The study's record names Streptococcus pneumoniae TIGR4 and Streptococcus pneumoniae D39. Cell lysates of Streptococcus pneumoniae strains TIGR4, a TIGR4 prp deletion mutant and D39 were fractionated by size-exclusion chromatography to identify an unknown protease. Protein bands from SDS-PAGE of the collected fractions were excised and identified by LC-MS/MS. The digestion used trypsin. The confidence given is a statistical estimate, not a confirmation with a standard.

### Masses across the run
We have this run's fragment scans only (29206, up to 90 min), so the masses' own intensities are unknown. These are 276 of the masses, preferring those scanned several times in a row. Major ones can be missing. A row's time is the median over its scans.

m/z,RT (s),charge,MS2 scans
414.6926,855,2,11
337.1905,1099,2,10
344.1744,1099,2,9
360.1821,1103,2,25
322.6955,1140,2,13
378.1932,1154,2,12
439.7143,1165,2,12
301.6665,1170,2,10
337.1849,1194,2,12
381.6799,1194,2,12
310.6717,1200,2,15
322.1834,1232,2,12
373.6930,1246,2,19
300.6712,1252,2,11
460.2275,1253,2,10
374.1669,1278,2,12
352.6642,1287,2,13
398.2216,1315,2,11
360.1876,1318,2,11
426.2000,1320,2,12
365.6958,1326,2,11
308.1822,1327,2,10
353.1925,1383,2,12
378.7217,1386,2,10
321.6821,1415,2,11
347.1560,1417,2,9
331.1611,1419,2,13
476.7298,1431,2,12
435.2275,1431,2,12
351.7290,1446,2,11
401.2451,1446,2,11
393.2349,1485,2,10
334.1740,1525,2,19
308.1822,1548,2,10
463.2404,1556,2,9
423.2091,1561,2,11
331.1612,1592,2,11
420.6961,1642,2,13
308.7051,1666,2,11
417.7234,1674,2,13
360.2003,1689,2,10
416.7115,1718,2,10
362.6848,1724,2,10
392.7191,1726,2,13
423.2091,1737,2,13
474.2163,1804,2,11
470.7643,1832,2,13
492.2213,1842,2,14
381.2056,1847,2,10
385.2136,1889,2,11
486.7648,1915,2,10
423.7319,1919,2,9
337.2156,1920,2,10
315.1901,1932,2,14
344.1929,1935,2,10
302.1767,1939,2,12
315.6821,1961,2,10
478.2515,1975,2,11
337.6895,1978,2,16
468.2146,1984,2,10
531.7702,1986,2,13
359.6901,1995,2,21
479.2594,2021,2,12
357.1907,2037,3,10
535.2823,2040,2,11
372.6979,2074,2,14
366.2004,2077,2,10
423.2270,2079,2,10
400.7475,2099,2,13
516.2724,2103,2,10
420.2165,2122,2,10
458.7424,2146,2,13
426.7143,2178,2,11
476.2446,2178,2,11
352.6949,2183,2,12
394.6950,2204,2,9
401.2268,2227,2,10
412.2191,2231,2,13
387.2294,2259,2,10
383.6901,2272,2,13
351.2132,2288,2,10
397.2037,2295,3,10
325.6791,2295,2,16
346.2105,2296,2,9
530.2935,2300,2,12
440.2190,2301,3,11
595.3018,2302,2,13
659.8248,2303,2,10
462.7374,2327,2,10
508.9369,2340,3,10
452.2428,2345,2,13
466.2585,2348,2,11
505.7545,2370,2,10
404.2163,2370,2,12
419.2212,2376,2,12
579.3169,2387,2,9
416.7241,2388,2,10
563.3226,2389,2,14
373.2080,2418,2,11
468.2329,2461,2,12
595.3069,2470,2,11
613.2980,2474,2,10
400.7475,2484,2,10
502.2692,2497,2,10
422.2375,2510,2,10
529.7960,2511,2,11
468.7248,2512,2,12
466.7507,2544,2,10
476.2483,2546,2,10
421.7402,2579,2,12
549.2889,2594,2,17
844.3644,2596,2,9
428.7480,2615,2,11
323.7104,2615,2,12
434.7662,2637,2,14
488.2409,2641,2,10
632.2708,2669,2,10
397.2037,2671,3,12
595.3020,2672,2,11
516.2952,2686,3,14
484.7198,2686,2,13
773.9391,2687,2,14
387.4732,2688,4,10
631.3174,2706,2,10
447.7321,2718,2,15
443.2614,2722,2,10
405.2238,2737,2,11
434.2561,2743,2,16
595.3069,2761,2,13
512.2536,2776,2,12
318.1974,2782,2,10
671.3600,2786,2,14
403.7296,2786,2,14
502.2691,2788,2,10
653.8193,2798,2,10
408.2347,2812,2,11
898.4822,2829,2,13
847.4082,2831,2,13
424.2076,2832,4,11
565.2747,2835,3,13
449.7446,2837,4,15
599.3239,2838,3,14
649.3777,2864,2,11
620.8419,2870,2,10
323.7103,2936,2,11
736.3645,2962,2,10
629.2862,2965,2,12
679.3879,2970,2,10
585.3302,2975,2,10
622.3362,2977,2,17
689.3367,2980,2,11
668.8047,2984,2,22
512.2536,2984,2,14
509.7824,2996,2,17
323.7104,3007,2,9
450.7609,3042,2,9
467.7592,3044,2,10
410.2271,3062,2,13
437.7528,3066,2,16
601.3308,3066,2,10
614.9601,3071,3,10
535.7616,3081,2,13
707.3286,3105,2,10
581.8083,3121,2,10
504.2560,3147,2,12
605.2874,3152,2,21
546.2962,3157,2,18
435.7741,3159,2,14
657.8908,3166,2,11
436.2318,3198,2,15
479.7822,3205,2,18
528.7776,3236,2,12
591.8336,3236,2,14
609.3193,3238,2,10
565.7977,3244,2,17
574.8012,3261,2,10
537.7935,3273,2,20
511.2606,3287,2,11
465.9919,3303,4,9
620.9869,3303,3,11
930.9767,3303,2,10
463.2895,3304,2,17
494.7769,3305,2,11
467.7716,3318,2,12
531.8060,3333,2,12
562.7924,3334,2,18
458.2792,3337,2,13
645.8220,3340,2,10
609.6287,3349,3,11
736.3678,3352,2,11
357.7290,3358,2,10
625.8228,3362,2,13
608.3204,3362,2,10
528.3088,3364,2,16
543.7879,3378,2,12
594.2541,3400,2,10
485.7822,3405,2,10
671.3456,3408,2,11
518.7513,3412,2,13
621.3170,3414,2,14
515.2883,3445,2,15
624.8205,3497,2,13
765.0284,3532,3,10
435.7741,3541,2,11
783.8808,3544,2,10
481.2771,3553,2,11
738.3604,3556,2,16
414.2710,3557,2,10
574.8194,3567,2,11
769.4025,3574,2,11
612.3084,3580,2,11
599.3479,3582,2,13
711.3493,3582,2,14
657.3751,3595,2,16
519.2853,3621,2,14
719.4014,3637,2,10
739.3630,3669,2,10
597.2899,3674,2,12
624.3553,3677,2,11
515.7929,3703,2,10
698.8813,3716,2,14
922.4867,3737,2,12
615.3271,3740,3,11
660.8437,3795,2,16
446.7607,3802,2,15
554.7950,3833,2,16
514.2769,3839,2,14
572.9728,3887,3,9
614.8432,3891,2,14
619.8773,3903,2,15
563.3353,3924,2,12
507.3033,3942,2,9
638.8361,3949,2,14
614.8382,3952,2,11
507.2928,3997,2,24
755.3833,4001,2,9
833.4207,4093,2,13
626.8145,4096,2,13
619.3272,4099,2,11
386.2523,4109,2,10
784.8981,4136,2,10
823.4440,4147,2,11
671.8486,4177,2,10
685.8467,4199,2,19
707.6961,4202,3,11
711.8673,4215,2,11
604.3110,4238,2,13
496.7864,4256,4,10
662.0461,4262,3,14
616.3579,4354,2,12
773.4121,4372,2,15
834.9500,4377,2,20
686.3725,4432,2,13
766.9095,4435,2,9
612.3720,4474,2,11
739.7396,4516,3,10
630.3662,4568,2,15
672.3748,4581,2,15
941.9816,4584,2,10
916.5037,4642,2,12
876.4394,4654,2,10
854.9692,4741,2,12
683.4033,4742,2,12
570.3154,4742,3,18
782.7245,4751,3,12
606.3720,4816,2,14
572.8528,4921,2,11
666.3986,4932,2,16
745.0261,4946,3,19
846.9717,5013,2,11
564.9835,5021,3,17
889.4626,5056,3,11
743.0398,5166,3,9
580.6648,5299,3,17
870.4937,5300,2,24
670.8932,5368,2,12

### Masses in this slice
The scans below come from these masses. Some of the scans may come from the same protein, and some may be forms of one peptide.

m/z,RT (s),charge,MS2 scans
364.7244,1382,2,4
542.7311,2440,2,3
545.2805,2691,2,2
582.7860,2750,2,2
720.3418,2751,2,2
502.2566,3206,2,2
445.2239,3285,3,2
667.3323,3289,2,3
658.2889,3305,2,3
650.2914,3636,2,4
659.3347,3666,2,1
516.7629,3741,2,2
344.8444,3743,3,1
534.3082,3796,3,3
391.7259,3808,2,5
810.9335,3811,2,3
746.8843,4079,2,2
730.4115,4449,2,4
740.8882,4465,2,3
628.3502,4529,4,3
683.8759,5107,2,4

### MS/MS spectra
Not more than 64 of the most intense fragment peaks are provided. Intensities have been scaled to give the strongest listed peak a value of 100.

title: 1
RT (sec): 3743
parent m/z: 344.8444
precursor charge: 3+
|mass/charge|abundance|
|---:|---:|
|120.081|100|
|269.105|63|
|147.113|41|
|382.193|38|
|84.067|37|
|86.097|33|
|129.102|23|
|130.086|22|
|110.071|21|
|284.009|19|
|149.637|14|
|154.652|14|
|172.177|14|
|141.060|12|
Matches:
#1 MHIFDELK (probable)
Protein: Tyrosine--tRNA ligase (tyrS, Q04I74)
What each peak is: 120.081 imm(F), 269.105 b(2), 147.113 y(1), 382.193 b(3), 86.097 imm(L/I), 129.102 y(1)-H2O, 130.086 y(1)-NH3, 110.071 imm(H)

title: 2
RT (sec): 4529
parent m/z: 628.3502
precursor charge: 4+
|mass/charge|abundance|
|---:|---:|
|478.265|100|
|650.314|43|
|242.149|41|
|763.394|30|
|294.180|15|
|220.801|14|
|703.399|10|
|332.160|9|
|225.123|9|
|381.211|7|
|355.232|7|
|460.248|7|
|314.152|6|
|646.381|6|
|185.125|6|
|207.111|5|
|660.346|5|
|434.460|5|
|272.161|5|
Matches:
#1 LQLAGHKPYALVGGATGLIGDPSFK (probable)
Protein: Tyrosine--tRNA ligase (tyrS, Q04I74)
What each peak is: 478.265 y(4), 650.314 y(6), 242.149 b(2), 763.394 y(7), 294.180 y(2), 703.399 b(14)++, 332.160 int(PYA), 225.123 b(2)-NH3, 381.211 y(3), 355.232 b(3), 460.248 y(4)-H2O, 646.381 b(12)++, 272.161 int(TGL)

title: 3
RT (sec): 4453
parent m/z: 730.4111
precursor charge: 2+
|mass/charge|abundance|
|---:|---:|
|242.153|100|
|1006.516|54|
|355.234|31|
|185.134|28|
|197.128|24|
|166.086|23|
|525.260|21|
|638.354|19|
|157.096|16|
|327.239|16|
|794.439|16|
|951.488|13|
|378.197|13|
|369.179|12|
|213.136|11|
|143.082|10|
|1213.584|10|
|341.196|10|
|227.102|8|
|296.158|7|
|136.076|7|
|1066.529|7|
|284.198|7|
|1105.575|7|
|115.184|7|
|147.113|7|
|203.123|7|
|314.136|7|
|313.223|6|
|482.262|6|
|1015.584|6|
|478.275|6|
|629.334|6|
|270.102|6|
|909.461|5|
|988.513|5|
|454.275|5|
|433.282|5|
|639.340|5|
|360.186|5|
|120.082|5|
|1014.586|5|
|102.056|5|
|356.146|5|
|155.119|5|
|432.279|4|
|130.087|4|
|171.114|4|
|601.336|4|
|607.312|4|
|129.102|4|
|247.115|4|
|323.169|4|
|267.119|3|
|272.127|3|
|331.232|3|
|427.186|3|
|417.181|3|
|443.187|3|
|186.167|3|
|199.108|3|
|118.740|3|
Matches:
#1 AAVIVPDGVLFGSSK (secure)
Protein: site-specific DNA-methyltransferase (adenine-specific) (SPD_0782, A0A0H2ZMF0)
What each peak is: 242.153 b(3), 1006.516 y(10), 355.234 b(4), 197.128 int(VP), 525.260 y(5), 638.354 y(6), 157.096 int(GV), 327.239 a(4), 794.439 y(8), 378.197 y(4), 143.082 b(2), 284.198 int(AVI), 1105.575 y(11), 147.113 y(1), 482.262 int(PDGVL), 909.461 y(9), 988.513 y(10)-H2O, 360.186 y(4)-H2O, 120.082 imm(F), 130.087 y(1)-NH3, 171.114 int(AV), 601.336 y(12)-NH3++, 129.102 y(1)-H2O

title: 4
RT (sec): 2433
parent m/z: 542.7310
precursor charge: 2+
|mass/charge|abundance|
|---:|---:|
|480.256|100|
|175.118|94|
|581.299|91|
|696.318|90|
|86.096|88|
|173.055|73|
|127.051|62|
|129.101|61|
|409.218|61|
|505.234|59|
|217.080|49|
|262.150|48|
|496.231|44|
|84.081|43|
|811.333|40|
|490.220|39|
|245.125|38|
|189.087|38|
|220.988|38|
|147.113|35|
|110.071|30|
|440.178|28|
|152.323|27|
Matches:
#1 GDTDDTAFSR (secure)
Protein: site-specific DNA-methyltransferase (adenine-specific) (SPD_0782, A0A0H2ZMF0)
What each peak is: 480.256 y(4), 175.118 y(1), 581.299 y(5), 696.318 y(6), 173.055 b(2), 409.218 y(3), 217.080 int(DT), 262.150 y(2), 245.125 y(2)-NH3, 189.087 int(DT-CO)

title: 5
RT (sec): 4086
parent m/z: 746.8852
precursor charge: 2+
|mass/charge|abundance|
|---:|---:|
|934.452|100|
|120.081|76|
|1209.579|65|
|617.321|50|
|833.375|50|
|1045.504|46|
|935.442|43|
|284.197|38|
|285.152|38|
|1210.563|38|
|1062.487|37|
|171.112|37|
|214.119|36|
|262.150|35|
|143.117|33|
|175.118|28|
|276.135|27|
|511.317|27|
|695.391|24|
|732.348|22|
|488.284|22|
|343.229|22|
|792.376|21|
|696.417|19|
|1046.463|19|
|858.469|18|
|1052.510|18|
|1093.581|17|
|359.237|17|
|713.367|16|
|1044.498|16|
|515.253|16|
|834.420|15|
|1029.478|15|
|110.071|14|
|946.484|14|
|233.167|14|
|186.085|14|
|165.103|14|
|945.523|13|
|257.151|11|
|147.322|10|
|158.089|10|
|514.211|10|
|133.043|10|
Matches:
#1 GLIFQTTDEEALR (secure)
Protein: Tyrosine--tRNA ligase (tyrS, Q04I74)
What each peak is: 934.452 y(8), 120.081 imm(F), 1209.579 y(10), 617.321 y(5), 284.197 b(3), 1062.487 y(9), 171.112 b(2), 143.117 a(2), 175.118 y(1), 276.135 int(FQ), 732.348 y(6), 488.284 y(4), 359.237 y(3), 1044.498 y(9)-H2O

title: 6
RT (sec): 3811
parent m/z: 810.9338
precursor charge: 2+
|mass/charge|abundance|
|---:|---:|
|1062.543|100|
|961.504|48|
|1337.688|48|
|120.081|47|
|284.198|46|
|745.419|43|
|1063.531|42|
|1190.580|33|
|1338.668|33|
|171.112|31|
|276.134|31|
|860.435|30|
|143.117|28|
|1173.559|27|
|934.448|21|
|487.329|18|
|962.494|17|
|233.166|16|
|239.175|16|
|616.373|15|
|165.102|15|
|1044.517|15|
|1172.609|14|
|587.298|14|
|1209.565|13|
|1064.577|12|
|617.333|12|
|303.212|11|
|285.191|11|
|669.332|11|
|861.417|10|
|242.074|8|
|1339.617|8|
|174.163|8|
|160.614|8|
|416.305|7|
Against scan 5, this peptide measures about 128.10 Da heavier. Shared peaks include scan 5's b(2) and b(3). Moved by the same mass: scan 5's y(1) to 303.212 (y(2) here), y(3) to 487.329 (y(4) here), y(4) to 616.373 (y(5) here), y(5) to 745.419 (y(6) here), y(6) to 860.435 (y(7) here).
Matches:
#1 GLIFQTTDEEALRK (secure)
Protein: Tyrosine--tRNA ligase (tyrS, Q04I74)
What each peak is: 1062.543 y(9), 961.504 y(8), 1337.688 y(11), 120.081 imm(F), 284.198 b(3), 745.419 y(6), 1190.580 y(10), 171.112 b(2), 276.134 int(FQ), 860.435 y(7), 143.117 a(2), 1173.559 y(10)-NH3, 487.329 y(4), 616.373 y(5), 1044.517 y(9)-H2O, 1172.609 y(10)-H2O, 587.298 y(10)-NH3++, 303.212 y(2), 669.332 y(11)++, 416.305 y(3)

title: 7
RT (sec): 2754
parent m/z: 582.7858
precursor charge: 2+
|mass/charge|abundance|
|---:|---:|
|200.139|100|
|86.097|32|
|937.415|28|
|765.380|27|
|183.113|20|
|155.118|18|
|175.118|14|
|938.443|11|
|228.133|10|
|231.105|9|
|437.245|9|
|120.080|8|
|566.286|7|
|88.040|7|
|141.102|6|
Matches:
#1 NIGDAQEVYR (secure)
Protein: site-specific DNA-methyltransferase (adenine-specific) (SPD_0782, A0A0H2ZMF0)
What each peak is: 200.139 a(2), 86.097 imm(L/I), 937.415 y(8), 765.380 y(6), 175.118 y(1), 228.133 b(2), 437.245 y(3), 566.286 y(4)

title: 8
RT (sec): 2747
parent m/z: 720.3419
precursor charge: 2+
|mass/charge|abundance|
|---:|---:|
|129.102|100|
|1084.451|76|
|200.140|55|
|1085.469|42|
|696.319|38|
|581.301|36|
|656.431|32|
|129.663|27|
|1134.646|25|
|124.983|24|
Matches:
#1 NLKGDTDDTAFSR (probable)
Protein: site-specific DNA-methyltransferase (adenine-specific) (SPD_0782, A0A0H2ZMF0)
What each peak is: 1084.451 y(10), 200.140 a(2), 696.319 y(6), 581.301 y(5)

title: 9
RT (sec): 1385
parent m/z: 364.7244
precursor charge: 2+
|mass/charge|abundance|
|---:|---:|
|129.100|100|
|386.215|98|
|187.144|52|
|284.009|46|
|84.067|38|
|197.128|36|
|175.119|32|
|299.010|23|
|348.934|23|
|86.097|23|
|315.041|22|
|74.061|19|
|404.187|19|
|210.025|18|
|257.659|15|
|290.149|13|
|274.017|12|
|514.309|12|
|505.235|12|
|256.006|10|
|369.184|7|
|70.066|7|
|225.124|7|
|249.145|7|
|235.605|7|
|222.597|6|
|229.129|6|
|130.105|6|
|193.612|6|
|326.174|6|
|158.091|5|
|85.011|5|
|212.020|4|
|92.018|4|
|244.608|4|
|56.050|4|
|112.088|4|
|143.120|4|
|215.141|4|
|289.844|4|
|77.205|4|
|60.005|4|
Matches:
#1 TLKPGGR (favoured)
Protein: site-specific DNA-methyltransferase (adenine-specific) (SPD_0782, A0A0H2ZMF0), if the peptide is right
What each peak is: 386.215 y(4), 187.144 a(2), 197.128 b(2)-H2O, 175.119 y(1), 86.097 imm(L/I), 74.061 a(1), 257.659 y(5)++, 514.309 y(5), 369.184 y(4)-NH3, 70.066 imm(P), 249.145 y(5)-NH3++, 193.612 y(4)++, 158.091 y(1)-NH3, 112.088 imm(R-NH3), 215.141 b(2)

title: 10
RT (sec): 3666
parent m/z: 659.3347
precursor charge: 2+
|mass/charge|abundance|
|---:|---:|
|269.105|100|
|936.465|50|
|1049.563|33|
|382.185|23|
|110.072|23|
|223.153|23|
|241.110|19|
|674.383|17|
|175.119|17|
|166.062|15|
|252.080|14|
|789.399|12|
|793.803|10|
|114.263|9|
Matches:
#1 MHIFDELKER (secure)
Protein: Tyrosine--tRNA ligase (tyrS, Q04I74)
What each peak is: 269.105 b(2), 936.465 y(7), 1049.563 y(8), 382.185 b(3), 110.072 imm(H), 241.110 a(2), 674.383 y(5), 175.119 y(1), 789.399 y(6)

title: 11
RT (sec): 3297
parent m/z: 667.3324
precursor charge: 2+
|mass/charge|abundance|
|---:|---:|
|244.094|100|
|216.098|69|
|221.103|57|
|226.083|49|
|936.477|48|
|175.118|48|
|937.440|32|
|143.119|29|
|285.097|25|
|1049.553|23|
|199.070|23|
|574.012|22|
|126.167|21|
Relative to scan 10, the neutral mass is about 16.00 Da heavier. Recurring here: scan 10's y(1), y(7) and y(8). Shifted by that mass: that scan's b(2) to 285.097.
Matches:
#1 M[Oxidation]HIFDELKER (probable)
Protein: Tyrosine--tRNA ligase (tyrS, Q04I74)
What each peak is: 221.103 b(2)-CH4SO, 936.477 y(7), 175.118 y(1), 285.097 b(2), 1049.553 y(8)

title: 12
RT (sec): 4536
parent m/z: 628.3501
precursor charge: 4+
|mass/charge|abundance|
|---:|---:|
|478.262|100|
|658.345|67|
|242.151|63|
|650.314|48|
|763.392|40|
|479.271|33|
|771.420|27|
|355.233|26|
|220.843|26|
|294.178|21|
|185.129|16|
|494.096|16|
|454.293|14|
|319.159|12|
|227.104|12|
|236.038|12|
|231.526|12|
The same precursor as scan 2 and at about the same time. The peaks in common include that scan's b(2), b(3), y(2), y(4), y(6) and y(7).
Matches:
#1 LQLAGHKPYALVGGATGLIGDPSFK (probable)
Protein: Tyrosine--tRNA ligase (tyrS, Q04I74)
What each peak is: 478.262 y(4), 242.151 b(2), 650.314 y(6), 763.392 y(7), 355.233 b(3), 294.178 y(2), 185.129 int(LA)

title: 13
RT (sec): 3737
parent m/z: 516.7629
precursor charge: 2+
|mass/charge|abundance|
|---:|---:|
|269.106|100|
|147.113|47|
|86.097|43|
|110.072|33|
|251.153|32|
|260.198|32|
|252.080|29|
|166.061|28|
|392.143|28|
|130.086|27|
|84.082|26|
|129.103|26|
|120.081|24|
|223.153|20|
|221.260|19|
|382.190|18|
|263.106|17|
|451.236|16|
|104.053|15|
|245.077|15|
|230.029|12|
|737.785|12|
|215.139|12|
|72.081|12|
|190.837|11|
The same neutral mass as scan 1, in a different charge state and at about the same time. The peaks in common include scan 1's b(2), b(3) and y(1).
Matches:
#1 MHIFDELK (secure)
Protein: Tyrosine--tRNA ligase (tyrS, Q04I74)
What each peak is: 269.106 b(2), 147.113 y(1), 86.097 imm(L/I), 110.072 imm(H), 260.198 y(2), 392.143 int(FDE), 130.086 y(1)-NH3, 84.082 imm(K-NH3), 129.103 y(1)-H2O, 120.081 imm(F), 382.190 b(3), 451.236 y(7)++, 104.053 imm(M), 245.077 int(DE)

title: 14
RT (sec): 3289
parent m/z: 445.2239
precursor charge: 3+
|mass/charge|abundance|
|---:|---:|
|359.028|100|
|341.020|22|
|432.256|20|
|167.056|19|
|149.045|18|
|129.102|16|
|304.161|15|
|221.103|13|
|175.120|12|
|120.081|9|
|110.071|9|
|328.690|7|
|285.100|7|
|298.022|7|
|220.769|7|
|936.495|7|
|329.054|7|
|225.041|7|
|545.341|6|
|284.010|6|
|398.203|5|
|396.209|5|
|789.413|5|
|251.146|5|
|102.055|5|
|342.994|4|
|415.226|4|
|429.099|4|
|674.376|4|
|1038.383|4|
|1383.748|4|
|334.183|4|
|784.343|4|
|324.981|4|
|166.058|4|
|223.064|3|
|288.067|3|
Same neutral mass as scan 11, in a different charge state and at about the same time. Recurring here: that scan's b(2), y(1) and y(7).
Matches:
#1 M[Oxidation]HIFDELKER (secure)
Protein: Tyrosine--tRNA ligase (tyrS, Q04I74)
What each peak is: 432.256 y(3), 304.161 y(2), 221.103 b(2)-CH4SO, 175.120 y(1), 120.081 imm(F), 110.071 imm(H), 328.690 y(5)-H2O++, 285.100 b(2), 936.495 y(7), 545.341 y(4), 396.209 y(9)+++, 789.413 y(6), 102.055 imm(E), 415.226 y(3)-NH3, 674.376 y(5)

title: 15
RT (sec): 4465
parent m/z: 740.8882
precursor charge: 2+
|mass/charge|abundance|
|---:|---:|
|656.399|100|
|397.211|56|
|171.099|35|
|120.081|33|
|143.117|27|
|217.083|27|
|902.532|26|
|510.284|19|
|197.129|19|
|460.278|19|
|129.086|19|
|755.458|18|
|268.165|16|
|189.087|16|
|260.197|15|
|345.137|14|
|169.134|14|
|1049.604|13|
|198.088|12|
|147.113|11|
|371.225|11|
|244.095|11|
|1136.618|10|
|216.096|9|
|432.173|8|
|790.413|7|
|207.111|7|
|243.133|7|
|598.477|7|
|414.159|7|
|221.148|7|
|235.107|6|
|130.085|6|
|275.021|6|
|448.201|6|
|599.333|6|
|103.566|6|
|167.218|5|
Matches:
#1 TDQSFFVPVAEIK (secure)
Protein: site-specific DNA-methyltransferase (adenine-specific) (SPD_0782, A0A0H2ZMF0)
What each peak is: 656.399 y(6), 397.211 int(PVAE), 120.081 imm(F), 217.083 b(2), 902.532 y(8), 197.129 int(VP), 460.278 y(4), 755.458 y(7), 268.165 int(PVA), 189.087 a(2), 260.197 y(2), 345.137 b(3), 169.134 int(VP-CO), 1049.604 y(9), 198.088 int(QS-H2O), 147.113 y(1), 371.225 y(3)-H2O, 244.095 int(DQ), 1136.618 y(10), 216.096 int(QS), 432.173 b(4), 207.111 int(SF-CO), 243.133 int(EI), 414.159 b(4)-H2O, 235.107 int(SF), 130.085 y(1)-NH3

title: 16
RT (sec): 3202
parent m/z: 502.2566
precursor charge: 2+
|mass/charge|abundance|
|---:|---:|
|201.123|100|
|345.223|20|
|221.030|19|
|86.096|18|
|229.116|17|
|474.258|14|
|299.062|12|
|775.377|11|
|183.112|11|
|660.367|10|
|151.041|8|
Matches:
#1 DLDSVELGR (secure)
Protein: site-specific DNA-methyltransferase (adenine-specific) (SPD_0782, A0A0H2ZMF0)
What each peak is: 201.123 a(2), 345.223 y(3), 86.096 imm(L/I), 229.116 b(2), 474.258 y(4), 660.367 y(6)

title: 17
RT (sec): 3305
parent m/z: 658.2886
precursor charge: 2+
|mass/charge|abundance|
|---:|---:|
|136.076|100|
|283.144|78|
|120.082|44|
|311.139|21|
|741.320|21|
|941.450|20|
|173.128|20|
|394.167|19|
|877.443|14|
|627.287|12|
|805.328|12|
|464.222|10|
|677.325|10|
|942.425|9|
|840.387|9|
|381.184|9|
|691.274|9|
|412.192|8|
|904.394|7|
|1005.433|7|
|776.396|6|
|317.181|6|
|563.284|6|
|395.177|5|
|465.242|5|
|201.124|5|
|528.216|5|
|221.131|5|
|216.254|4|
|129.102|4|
Matches:
#1 YFTVNYM[Oxidation]M[Oxidation]SK (secure)
Protein: Tyrosine--tRNA ligase (tyrS, Q04I74)
What each peak is: 136.076 imm(Y), 283.144 a(2), 120.082 imm(F), 311.139 b(2), 741.320 y(6)-CH4SO, 173.128 int(TV-CO), 394.167 y(6)-H2O++, 627.287 y(5)-CH4SO, 805.328 y(6), 464.222 y(4)-CH4SO, 381.184 y(3), 691.274 y(5), 412.192 b(3), 904.394 y(7), 1005.433 y(8), 317.181 y(3)-CH4SO, 201.124 int(TV), 528.216 y(4), 129.102 y(1)-H2O

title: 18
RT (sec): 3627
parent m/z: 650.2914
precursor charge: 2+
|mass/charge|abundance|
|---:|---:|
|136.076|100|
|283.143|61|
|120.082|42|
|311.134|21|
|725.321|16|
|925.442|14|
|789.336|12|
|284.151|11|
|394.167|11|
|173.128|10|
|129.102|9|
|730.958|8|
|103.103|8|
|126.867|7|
Matches:
#1 YFTVNYM[Oxidation]MSK (outside chance)
#2 YFTVNYMM[Oxidation]SK (outside chance)
Same sequence; the site is what is uncertain.
Protein: Tyrosine--tRNA ligase (tyrS, Q04I74), if the peptide is right
What each peak is, assuming the first: 136.076 imm(Y), 283.143 a(2), 120.082 imm(F), 311.134 b(2), 925.442 y(8)-CH4SO, 789.336 y(6), 129.102 y(1)-H2O

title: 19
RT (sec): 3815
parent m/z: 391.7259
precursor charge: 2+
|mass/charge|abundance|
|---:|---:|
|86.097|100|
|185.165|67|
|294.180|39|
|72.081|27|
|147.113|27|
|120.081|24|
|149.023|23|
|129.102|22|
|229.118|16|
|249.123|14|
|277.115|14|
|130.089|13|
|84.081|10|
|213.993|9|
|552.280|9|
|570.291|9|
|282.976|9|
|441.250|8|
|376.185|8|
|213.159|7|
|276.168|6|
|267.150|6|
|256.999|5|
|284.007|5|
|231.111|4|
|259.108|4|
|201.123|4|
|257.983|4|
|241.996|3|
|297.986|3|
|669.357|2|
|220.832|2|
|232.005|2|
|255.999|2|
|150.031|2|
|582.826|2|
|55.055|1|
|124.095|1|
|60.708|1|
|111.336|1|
Matches: none found

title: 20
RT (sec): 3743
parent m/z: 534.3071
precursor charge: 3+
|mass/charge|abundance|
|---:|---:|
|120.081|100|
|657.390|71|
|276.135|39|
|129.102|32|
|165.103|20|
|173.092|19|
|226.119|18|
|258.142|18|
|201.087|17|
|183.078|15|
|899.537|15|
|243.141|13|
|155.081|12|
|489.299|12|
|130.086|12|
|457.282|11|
Matches:
#1 EAIFQINKPATLQK (probable)
Protein: site-specific DNA-methyltransferase (adenine-specific) (SPD_0782, A0A0H2ZMF0)
What each peak is: 120.081 imm(F), 657.390 y(6), 276.135 int(FQ), 129.102 y(1)-H2O, 173.092 a(2), 258.142 y(2)-NH3, 201.087 b(2), 183.078 b(2)-H2O, 899.537 y(8), 489.299 y(4), 130.086 y(1)-NH3

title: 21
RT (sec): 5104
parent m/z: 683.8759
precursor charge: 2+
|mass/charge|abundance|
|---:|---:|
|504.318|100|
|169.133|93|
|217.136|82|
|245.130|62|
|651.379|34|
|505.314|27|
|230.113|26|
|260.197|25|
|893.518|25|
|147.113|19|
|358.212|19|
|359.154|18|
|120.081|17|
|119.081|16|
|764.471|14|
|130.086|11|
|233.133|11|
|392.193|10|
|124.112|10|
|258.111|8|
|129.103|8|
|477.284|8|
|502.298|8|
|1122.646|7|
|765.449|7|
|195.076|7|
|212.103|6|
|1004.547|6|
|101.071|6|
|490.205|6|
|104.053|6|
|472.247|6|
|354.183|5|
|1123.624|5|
Matches:
#1 LMTQEIFPFIK (secure)
Protein: site-specific DNA-methyltransferase (adenine-specific) (SPD_0782, A0A0H2ZMF0)
What each peak is: 504.318 y(4), 217.136 a(2), 245.130 b(2), 651.379 y(5), 230.113 int(TQ), 260.197 y(2), 893.518 y(7), 147.113 y(1), 358.212 int(IFP), 359.154 int(TQE), 120.081 imm(F), 764.471 y(6), 130.086 y(1)-NH3, 392.193 int(FPF), 258.111 int(QE), 129.103 y(1)-H2O, 212.103 int(TQ-H2O), 1004.547 y(8)-NH3, 101.071 imm(Q), 104.053 imm(M)

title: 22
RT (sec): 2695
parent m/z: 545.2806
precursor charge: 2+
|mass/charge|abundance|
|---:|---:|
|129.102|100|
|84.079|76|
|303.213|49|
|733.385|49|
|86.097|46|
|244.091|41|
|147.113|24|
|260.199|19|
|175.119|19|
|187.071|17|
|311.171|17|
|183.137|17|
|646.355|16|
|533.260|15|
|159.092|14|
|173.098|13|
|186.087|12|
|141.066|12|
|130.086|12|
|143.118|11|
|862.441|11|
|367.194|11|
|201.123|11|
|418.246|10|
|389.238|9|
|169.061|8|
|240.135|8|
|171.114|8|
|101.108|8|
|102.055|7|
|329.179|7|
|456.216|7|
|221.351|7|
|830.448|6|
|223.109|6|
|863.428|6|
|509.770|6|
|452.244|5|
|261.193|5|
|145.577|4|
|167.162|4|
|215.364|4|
Matches:
#1 ADGLSLDDKR (secure)
Protein: site-specific DNA-methyltransferase (adenine-specific) (SPD_0782, A0A0H2ZMF0)
What each peak is: 303.213 y(2), 733.385 y(6), 86.097 imm(L/I), 244.091 b(3), 175.119 y(1), 187.071 b(2), 646.355 y(5), 533.260 y(4), 367.194 y(6)++, 418.246 y(3), 169.061 b(2)-H2O, 101.108 imm(K), 509.770 y(9)++, 452.244 y(8)++

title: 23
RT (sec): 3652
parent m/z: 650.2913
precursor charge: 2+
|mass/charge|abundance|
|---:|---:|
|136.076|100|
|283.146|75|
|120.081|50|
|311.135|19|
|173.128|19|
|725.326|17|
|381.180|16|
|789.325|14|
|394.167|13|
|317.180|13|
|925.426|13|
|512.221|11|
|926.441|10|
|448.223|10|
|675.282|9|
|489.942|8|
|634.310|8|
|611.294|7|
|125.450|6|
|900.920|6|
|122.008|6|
Relative to scan 17, this peptide measures about 15.99 Da lighter. The peaks in common include scan 17's b(2) and y(3). Shifted by that mass: scan 17's y(4) to 512.221, y(5) to 675.282, y(6) to 789.325.
Matches:
#1 YFTVNYMM[Oxidation]SK (probable)
#2 YFTVNYM[Oxidation]MSK (outside chance)
Same sequence; the site is what is uncertain.
Protein: Tyrosine--tRNA ligase (tyrS, Q04I74)
What each peak is, assuming the first: 136.076 imm(Y), 283.146 a(2), 120.081 imm(F), 311.135 b(2), 725.326 y(6)-CH4SO, 381.180 y(3), 789.325 y(6), 317.180 y(3)-CH4SO, 512.221 y(4), 448.223 y(4)-CH4SO, 675.282 y(5)

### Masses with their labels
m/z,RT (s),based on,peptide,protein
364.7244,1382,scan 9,TLKPGGR (uncertain),"site-specific DNA-methyltransferase (adenine-specific) (A0A0H2ZMF0), if the peptide is right"
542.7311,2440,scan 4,GDTDDTAFSR,site-specific DNA-methyltransferase (adenine-specific) (A0A0H2ZMF0)
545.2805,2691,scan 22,ADGLSLDDKR,site-specific DNA-methyltransferase (adenine-specific) (A0A0H2ZMF0)
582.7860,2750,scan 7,NIGDAQEVYR,site-specific DNA-methyltransferase (adenine-specific) (A0A0H2ZMF0)
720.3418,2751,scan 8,NLKGDTDDTAFSR,site-specific DNA-methyltransferase (adenine-specific) (A0A0H2ZMF0)
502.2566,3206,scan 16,DLDSVELGR,site-specific DNA-methyltransferase (adenine-specific) (A0A0H2ZMF0)
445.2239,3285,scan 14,M[Oxidation]HIFDELKER,tyrS
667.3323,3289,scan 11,M[Oxidation]HIFDELKER,tyrS
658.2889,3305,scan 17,YFTVNYM[Oxidation]M[Oxidation]SK,tyrS
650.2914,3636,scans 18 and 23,YFTVNYMM[Oxidation]SK (site uncertain),tyrS
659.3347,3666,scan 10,MHIFDELKER,tyrS
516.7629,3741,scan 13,MHIFDELK,tyrS
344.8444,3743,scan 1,MHIFDELK,tyrS
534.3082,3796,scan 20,EAIFQINKPATLQK,site-specific DNA-methyltransferase (adenine-specific) (A0A0H2ZMF0)
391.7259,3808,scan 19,unlabelled,-
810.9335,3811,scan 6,GLIFQTTDEEALRK,tyrS
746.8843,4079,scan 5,GLIFQTTDEEALR,tyrS
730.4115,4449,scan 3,AAVIVPDGVLFGSSK,site-specific DNA-methyltransferase (adenine-specific) (A0A0H2ZMF0)
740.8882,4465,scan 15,TDQSFFVPVAEIK,site-specific DNA-methyltransferase (adenine-specific) (A0A0H2ZMF0)
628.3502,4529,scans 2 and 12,LQLAGHKPYALVGGATGLIGDPSFK,tyrS
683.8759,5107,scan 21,LMTQEIFPFIK,site-specific DNA-methyltransferase (adenine-specific) (A0A0H2ZMF0)

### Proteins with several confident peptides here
- Scans 1, 2, 5, 6, 10, 11, 12, 13, 14, 17 and 23: 6 peptides of Tyrosine--tRNA ligase (tyrS, Q04I74). These scans cover residues 1-24, 58-82 and 142-151 of its 418 residues. Scan 18 may belong here too.
- Scans 3, 4, 7, 8, 15, 16, 20, 21 and 22: 9 peptides of site-specific DNA-methyltransferase (adenine-specific) (SPD_0782, A0A0H2ZMF0). These scans cover residues 40-48, 77-110, 114-127, 328-342, 399-408 and 435-447 of its 497 residues. Scan 9 may belong here too.